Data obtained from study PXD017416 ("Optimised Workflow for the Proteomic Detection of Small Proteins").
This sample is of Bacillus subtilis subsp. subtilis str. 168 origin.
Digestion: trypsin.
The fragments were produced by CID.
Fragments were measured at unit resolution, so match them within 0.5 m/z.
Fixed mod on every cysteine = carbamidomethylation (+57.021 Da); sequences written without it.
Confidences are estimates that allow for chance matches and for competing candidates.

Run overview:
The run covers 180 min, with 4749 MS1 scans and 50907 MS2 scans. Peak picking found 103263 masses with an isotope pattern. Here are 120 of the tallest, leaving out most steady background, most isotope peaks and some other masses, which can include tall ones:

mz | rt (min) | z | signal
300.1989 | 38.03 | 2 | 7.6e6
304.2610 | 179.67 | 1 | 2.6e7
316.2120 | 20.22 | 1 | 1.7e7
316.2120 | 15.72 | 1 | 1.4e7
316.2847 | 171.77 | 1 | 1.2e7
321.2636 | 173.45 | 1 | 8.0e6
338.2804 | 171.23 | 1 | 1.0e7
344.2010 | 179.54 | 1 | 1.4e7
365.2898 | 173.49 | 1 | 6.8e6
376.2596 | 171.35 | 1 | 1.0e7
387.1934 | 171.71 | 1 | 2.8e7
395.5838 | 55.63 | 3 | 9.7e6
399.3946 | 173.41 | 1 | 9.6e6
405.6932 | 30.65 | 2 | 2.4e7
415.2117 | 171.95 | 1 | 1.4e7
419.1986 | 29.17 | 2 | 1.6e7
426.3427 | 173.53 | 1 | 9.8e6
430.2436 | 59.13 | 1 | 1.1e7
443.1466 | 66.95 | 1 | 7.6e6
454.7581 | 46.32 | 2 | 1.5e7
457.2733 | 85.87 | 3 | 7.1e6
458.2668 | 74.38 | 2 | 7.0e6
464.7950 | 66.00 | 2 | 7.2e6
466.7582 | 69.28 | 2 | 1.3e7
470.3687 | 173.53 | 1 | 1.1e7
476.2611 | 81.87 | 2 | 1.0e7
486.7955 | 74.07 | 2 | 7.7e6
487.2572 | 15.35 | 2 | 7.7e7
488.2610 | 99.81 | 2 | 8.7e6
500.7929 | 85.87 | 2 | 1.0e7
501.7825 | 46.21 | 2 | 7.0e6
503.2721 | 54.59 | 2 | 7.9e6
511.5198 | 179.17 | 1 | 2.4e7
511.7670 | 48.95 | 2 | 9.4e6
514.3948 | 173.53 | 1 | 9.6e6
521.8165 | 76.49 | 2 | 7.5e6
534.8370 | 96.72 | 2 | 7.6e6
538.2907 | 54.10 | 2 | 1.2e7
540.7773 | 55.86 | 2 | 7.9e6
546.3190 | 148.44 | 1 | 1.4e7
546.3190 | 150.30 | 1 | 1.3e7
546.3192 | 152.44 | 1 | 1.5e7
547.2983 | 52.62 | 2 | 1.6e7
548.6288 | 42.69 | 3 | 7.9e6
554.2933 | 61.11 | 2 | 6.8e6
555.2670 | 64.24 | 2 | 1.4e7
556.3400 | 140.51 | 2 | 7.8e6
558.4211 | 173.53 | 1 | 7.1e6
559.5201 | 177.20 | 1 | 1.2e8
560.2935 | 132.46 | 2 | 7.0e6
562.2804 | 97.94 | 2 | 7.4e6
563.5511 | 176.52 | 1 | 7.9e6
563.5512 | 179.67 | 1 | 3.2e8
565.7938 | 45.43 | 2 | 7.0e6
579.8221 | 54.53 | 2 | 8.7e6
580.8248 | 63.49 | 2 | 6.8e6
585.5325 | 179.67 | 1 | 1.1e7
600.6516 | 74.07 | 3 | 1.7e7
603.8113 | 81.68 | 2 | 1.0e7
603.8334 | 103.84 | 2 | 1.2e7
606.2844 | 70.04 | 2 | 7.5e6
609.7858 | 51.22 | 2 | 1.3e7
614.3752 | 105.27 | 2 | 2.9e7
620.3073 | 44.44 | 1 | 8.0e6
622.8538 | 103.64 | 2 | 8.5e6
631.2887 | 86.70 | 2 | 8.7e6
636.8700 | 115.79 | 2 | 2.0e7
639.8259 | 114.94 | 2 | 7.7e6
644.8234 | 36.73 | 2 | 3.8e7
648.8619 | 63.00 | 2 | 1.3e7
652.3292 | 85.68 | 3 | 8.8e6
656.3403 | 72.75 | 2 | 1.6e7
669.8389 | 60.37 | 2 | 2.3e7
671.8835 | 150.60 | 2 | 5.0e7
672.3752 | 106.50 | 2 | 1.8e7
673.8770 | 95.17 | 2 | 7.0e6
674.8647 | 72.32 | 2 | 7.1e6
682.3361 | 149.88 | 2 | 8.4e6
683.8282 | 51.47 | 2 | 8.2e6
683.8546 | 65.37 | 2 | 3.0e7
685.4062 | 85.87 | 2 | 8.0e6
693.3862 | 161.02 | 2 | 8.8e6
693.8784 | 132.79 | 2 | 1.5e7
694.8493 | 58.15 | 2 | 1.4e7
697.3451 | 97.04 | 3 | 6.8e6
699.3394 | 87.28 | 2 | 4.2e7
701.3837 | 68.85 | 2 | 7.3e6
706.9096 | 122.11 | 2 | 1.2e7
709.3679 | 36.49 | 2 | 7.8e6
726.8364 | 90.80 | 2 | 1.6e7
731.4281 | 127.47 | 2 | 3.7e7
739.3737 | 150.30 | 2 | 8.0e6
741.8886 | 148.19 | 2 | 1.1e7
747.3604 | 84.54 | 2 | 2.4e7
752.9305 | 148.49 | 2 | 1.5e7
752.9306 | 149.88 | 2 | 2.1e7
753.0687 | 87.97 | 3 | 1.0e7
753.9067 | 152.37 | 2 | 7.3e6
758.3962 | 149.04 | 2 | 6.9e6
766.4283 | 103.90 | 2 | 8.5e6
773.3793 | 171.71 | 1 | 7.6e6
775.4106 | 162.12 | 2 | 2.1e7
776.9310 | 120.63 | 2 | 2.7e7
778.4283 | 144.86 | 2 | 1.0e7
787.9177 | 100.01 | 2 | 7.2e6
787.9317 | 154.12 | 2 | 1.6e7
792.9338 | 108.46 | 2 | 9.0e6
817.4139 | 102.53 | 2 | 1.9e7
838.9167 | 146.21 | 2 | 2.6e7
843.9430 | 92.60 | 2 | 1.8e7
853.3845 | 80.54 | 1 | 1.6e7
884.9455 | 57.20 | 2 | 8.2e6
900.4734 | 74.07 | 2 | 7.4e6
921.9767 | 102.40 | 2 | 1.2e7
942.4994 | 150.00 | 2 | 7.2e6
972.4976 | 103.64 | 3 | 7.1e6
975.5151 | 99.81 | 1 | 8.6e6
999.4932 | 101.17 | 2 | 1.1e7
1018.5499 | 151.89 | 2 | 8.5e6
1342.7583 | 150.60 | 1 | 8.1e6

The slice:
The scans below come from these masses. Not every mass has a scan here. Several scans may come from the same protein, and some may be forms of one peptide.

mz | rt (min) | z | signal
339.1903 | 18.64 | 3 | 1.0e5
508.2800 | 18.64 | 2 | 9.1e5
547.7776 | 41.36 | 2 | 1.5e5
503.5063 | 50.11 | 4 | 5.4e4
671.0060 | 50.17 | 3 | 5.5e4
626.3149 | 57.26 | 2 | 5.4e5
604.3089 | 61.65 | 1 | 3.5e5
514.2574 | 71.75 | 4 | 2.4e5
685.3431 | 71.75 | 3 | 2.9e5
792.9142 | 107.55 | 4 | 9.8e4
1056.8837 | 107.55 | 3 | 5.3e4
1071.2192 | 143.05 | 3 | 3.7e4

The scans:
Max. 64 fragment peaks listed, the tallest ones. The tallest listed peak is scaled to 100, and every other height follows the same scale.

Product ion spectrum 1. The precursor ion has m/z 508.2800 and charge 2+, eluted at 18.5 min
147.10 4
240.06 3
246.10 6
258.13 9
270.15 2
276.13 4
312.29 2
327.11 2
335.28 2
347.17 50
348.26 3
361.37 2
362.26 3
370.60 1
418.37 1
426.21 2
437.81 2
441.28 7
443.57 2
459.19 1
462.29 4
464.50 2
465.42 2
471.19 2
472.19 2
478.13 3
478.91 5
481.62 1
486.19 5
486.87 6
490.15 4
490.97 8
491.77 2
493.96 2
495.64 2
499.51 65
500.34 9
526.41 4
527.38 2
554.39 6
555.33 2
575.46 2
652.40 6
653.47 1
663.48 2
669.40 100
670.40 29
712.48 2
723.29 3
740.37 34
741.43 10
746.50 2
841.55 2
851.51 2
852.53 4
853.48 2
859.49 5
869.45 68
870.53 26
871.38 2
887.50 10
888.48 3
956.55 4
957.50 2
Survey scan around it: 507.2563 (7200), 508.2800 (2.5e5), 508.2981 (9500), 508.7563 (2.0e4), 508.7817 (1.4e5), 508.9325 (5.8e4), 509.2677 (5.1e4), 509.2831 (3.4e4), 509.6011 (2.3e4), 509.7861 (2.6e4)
Suggested sequence: RLGNLDAEK, very high
Matched peaks:
- 669.40: b6
- 869.45: b8
- 499.51: precursor-H2O^2+
- 347.17: y3
- 740.37: b7
- 670.40: b6 M+1
- 870.53: b8 M+1
- 741.43: b7 M+1
- 258.13: y2-H2O
- 441.28: b4
- 652.40: b6-NH3
- 554.39: b5
- 859.49: y8
- 276.13: y2
- 147.10: y1
- 526.41: a5
- 462.29: y4
- 852.53: b8-NH3
- 723.29: b7-NH3
- 712.48: a7
- 327.11: b3
- 555.33: b5 M+1
- 853.48: b8-NH3 M+1
- 653.47: b6-NH3 M+1

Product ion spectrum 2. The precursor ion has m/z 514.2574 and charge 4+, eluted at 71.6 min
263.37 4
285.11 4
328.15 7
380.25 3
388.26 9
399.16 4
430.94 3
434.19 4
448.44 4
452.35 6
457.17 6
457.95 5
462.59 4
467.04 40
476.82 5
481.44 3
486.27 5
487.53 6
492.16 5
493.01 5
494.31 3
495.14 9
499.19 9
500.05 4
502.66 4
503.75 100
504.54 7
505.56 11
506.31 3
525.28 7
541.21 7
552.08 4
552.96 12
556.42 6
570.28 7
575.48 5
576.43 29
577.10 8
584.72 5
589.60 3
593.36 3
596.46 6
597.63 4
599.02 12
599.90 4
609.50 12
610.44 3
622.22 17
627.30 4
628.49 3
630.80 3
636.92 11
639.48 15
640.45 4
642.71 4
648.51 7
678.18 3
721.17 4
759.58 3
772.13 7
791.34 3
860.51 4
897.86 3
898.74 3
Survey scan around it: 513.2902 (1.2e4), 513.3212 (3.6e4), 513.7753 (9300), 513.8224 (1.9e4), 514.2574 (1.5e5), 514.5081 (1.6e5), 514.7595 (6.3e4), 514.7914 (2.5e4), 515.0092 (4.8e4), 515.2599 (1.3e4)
Suggested sequence: (carb)-FHALTSHDEITYAHGALK, moderate
Matched peaks:
- 576.43: y16^3+
- 622.22: y17^3+
- 639.48: b11-H2O^2+
- 609.50: y11^2+
- 552.96: y15^3+
- 599.02: b16^3+
- 636.92: b17^3+
- 388.26: y4
- 525.28: y5
- 328.15: b2
- 596.46: y6
- 399.16: b3
- 860.51: y8

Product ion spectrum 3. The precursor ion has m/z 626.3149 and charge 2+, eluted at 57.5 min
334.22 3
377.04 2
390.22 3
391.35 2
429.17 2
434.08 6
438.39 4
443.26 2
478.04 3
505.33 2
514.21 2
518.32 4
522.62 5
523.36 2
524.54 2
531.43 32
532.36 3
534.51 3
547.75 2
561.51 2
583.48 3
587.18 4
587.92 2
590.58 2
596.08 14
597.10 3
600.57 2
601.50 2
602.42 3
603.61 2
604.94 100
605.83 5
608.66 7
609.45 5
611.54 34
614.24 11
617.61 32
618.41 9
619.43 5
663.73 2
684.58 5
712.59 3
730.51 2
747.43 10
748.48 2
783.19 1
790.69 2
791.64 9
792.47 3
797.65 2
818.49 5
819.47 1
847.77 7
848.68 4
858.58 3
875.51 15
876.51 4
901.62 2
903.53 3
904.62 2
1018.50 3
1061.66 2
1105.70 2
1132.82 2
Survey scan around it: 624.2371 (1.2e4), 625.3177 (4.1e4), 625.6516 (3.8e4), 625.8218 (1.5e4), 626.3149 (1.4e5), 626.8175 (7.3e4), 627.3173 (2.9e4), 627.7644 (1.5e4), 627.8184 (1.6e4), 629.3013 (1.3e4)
Suggested sequence: (carb)-FWGAQTQRSK, high
Matched peaks:
- 617.61: precursor-H2O^2+
- 531.43: y9^2+
- 875.51: y8
- 747.43: y6
- 434.08: b3
- 818.49: y7
- 876.51: y8 M+1
- 518.32: y4
- 438.39: y8^2+
- 390.22: y3
- 1018.50: b8
- 602.42: y5-NH3
- 730.51: y6-NH3
- 1061.66: y9
- 748.48: y6 M+1
- 819.47: y7 M+1

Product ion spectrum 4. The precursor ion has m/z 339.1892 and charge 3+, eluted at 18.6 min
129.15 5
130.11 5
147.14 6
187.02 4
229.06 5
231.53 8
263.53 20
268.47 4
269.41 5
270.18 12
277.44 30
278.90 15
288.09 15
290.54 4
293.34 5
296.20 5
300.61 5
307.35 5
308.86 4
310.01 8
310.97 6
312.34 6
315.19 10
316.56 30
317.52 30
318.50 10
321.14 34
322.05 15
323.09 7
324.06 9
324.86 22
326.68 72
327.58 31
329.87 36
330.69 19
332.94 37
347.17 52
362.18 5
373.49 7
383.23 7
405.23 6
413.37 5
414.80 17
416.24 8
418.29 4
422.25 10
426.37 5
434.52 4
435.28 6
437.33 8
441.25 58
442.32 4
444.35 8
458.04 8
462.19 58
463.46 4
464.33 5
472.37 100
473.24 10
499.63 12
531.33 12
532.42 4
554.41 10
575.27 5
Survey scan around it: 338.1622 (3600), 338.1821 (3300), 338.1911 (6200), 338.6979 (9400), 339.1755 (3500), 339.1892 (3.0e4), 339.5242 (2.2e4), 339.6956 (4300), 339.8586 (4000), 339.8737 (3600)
The same neutral mass as scan 1, at another charge and at about the same time. Shared peaks include that scan's b4, b5, y1, y3 and y4.
Suggested sequence: RLGNLDAEK, high
Matched peaks:
- 441.25: b4
- 462.19: y4
- 347.17: y3
- 277.44: b5^2+
- 288.09: y5^2+
- 270.18: b2
- 554.41: b5
- 231.53: y4^2+
- 435.28: b8^2+
- 147.14: y1
- 575.27: y5
- 442.32: b4 M+1

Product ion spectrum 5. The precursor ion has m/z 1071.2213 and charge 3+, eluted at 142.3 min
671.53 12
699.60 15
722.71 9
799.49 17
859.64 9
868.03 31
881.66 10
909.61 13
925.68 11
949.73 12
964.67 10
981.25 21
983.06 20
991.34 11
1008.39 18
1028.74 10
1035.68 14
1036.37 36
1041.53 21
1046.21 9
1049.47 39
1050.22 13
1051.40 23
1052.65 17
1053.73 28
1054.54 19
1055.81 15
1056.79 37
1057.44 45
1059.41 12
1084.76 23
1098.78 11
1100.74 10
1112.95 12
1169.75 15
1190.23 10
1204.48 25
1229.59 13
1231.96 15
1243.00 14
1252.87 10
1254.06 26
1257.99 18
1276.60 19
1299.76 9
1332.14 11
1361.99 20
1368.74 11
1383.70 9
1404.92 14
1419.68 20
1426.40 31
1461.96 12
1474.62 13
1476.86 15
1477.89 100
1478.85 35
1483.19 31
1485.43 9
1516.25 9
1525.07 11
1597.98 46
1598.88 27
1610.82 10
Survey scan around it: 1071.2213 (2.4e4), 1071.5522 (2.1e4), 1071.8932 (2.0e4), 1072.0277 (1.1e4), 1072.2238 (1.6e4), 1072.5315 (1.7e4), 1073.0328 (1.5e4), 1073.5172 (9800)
Suggested sequence: no reliable match

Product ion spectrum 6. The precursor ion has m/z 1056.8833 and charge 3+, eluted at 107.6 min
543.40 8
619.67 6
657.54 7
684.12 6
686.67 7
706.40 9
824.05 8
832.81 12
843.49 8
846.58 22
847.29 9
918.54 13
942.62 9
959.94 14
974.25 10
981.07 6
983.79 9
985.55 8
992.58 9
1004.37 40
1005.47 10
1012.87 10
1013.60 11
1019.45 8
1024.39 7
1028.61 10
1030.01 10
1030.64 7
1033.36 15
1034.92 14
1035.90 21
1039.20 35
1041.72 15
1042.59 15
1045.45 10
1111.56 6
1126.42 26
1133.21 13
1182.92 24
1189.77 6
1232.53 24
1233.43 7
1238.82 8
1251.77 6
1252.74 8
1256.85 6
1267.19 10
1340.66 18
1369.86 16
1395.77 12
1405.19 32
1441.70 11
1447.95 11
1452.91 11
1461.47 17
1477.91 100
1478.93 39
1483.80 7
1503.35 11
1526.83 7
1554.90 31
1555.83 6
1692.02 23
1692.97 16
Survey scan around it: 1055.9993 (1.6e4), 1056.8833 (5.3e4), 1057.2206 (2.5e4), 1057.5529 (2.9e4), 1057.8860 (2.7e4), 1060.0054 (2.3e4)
Suggested sequence: MRALAIGGTAVGTGINAHPEFGELVSEEITK, very high
Matched peaks:
- 1477.91: y13
- 1478.93: y13 M+1
- 1405.19: b28^2+
- 1554.90: b17
- 1126.42: b23^2+
- 1182.92: b24^2+
- 1232.53: b25^2+
- 1692.02: b18
- 846.58: b18^2+
- 1461.47: b29^2+
- 1692.97: b18 M+1
- 1369.86: b15
- 1033.36: b21^2+
- 1041.72: b11
- 959.94: b20^2+
- 918.54: y8
- 1395.77: b28-H2O^2+
- 1013.60: y30^3+ or a11
- 1441.70: y29^2+
- 706.40: y6
- 942.62: b10
- 543.40: b5
- 985.55: y18^2+
- 843.49: y15^2+
- 1238.82: b14-H2O
- 657.54: y18^3+
- 1030.64: y9-NH3
- 1483.80: b16
- 1251.77: y11
- 1555.83: b17 M+1
- 1256.85: b14

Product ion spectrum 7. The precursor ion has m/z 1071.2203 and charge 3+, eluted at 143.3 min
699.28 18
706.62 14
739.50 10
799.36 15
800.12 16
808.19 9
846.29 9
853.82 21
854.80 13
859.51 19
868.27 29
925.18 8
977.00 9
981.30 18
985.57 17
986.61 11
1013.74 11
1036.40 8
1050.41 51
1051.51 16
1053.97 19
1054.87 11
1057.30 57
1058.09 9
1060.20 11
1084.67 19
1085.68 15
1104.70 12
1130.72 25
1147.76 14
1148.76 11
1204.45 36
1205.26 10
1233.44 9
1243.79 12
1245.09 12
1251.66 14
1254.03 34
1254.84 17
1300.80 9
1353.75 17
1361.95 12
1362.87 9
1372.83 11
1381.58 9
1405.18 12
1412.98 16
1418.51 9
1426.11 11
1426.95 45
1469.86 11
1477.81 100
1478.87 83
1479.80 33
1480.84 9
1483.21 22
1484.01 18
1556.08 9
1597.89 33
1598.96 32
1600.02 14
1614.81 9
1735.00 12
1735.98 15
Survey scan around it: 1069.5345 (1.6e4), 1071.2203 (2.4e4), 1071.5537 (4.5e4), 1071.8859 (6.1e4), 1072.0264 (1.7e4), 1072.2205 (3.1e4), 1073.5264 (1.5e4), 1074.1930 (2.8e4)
Relative to scan 6, the neutral mass is about 43.01 Da heavier. The peaks in common include that scan's y11 and y13. Moved by the same mass, divided by the ion's charge: scan 6's b11 to 1084.67, b17 to 1597.89, b18 to 1735.00, b18^2+ to 868.27, b20^2+ to 981.30.
Suggested sequence: (carb)-MRALAIGGTAVGTGINAHPEFGELVSEEITK, moderate
Matched peaks:
- 1477.81: y13
- 1478.87: y13 M+1
- 1204.45: b24^2+
- 1254.03: b25^2+
- 1597.89: b17
- 1598.96: b17 M+1
- 868.27: b18^2+
- 1084.67: b11
- 981.30: b20^2+
- 985.57: b10 or y18^2+
- 1735.98: b18 M+1
- 1085.68: b11 M+1
- 1251.66: y11
- 1147.76: b23^2+
- 1735.00: b18
- 1104.70: y10
- 1361.95: b27^2+
- 739.50: y13^2+ or b7-NH3
- 808.19: y14^2+
- 1614.81: y14
- 1036.40: y19^2+

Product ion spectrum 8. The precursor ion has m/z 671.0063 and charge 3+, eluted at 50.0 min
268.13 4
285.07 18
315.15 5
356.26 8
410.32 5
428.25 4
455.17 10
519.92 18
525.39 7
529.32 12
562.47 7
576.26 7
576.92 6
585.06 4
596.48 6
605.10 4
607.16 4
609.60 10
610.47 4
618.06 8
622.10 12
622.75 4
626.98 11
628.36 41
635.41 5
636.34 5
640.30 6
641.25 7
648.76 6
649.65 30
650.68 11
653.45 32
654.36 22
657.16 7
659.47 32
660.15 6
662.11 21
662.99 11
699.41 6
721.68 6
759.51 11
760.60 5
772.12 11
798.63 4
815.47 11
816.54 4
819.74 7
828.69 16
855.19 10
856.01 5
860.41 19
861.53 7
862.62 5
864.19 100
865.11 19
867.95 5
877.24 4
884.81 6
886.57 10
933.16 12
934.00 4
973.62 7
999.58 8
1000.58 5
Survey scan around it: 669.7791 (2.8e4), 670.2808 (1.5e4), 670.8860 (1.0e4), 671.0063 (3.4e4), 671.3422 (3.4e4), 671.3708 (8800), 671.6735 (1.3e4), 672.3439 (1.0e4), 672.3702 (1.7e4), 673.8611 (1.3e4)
Suggested sequence: FHALTSHDEITYAHGALK, very high
Matched peaks:
- 864.19: y16^2+
- 860.41: y8
- 519.92: b9^2+
- 285.07: b2
- 828.69: y15^2+
- 622.10: y17^3+
- 933.16: b17^2+
- 626.98: b11^2+
- 772.12: y14^2+
- 759.51: y7
- 609.60: y11^2+
- 455.17: b8^2+
- 356.26: b3
- 861.53: y8 M+1
- 973.62: y9
- 657.16: b6
- 525.39: y5
- 596.48: y6
- 760.60: y7 M+1

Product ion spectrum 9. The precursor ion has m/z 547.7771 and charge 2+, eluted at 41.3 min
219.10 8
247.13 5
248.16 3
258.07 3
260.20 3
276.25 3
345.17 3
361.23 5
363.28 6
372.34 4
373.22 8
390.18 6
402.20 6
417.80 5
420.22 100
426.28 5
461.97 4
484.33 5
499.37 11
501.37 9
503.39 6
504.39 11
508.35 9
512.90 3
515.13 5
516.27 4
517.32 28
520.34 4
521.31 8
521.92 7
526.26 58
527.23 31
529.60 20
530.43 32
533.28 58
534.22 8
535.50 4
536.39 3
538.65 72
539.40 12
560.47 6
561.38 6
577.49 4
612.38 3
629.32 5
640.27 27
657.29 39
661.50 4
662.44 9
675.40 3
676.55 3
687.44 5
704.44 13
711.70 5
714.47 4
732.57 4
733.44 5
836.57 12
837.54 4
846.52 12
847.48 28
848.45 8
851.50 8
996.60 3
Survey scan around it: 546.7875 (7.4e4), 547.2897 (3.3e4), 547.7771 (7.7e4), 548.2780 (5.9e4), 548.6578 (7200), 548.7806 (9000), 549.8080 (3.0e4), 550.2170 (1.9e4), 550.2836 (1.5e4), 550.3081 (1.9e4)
Suggested sequence: ENFK(carb)IGSEK, high
Matched peaks:
- 420.22: y4
- 538.65: precursor-H2O^2+
- 533.28: y5
- 657.29: b5-H2O
- 704.44: y6
- 373.22: b3-H2O
- 851.50: y7
- 534.22: y5 M+1
- 402.20: y4-H2O
- 687.44: y6-NH3
- 714.47: b6-H2O
- 732.57: b6
- 276.25: y2
- 345.17: y3-H2O
- 675.40: b5

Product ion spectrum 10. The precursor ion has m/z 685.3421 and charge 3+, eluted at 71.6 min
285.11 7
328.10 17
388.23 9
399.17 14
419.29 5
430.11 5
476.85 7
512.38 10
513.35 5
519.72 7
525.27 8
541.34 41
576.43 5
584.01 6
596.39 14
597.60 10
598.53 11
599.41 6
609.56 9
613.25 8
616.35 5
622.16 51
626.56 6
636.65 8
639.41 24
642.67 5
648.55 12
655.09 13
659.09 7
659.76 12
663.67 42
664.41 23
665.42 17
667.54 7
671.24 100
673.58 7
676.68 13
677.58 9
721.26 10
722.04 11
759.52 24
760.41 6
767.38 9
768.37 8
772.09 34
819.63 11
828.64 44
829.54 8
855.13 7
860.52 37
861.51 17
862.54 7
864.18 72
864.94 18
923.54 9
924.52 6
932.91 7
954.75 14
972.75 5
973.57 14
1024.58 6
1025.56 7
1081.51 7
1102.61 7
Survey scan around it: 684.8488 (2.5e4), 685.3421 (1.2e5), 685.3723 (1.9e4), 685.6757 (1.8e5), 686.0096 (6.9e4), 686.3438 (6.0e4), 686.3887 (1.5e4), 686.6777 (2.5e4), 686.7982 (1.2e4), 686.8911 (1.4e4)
Compared with scan 8, this peptide measures about 43.01 Da heavier. The peaks in common include that scan's y7, y8, y9, y11^2+, y14^2+, y15^2+, y16^2+ and y17^3+. Shifted by that mass, divided by the ion's charge: that scan's b2 to 328.10, b3 to 399.17, b8^2+ to 476.85, b9^2+ to 541.34, b11^2+ to 648.55.
Suggested sequence: (carb)-FHALTSHDEITYAHGALK, moderate
Matched peaks:
- 864.18: y16^2+
- 622.16: y17^3+
- 828.64: y15^2+
- 541.34: b9^2+
- 860.52: y8
- 772.09: y14^2+
- 639.41: b11-H2O^2+
- 759.52: y7
- 861.51: y8 M+1
- 328.10: b2
- 973.57: y9
- 954.75: b17^2+
- 399.17: b3
- 596.39: y6
- 648.55: b11^2+
- 819.63: y15-H2O^2+
- 512.38: b4
- 388.23: y4
- 609.56: y11^2+
- 923.54: y17-H2O^2+
- 613.25: b5
- 525.27: y5
- 476.85: b8^2+
- 1081.51: b9
- 1102.61: y10
- 760.41: y7 M+1
- 419.29: b7^2+

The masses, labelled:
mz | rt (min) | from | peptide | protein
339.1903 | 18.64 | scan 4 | RLGNLDAEK | fumC
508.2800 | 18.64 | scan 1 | RLGNLDAEK | fumC
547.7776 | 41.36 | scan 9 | ENFK(carb)IGSEK | fumC
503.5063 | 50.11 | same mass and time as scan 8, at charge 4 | FHALTSHDEITYAHGALK | fumC
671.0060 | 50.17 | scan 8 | FHALTSHDEITYAHGALK | fumC
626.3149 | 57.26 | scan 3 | (carb)-FWGAQTQRSK | fumC
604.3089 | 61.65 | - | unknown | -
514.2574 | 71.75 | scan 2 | (carb)-FHALTSHDEITYAHGALK (uncertain) | fumC, if the peptide is right
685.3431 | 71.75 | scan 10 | (carb)-FHALTSHDEITYAHGALK (uncertain) | fumC, if the peptide is right
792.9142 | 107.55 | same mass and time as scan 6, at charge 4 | MRALAIGGTAVGTGINAHPEFGELVSEEITK | fumC
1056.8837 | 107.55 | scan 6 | MRALAIGGTAVGTGINAHPEFGELVSEEITK | fumC
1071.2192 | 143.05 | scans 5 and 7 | (carb)-MRALAIGGTAVGTGINAHPEFGELVSEEITK (uncertain) | fumC, if the peptide is right

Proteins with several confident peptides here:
- Scans 1, 3, 4, 6, 8 and 9: 5 peptides of Fumarate hydratase class II (fumC, P07343). These scans cover residues 20-38, 60-68, 220-250 and 263-280 of its 462 residues. Scans 2, 7 and 10 may belong here too.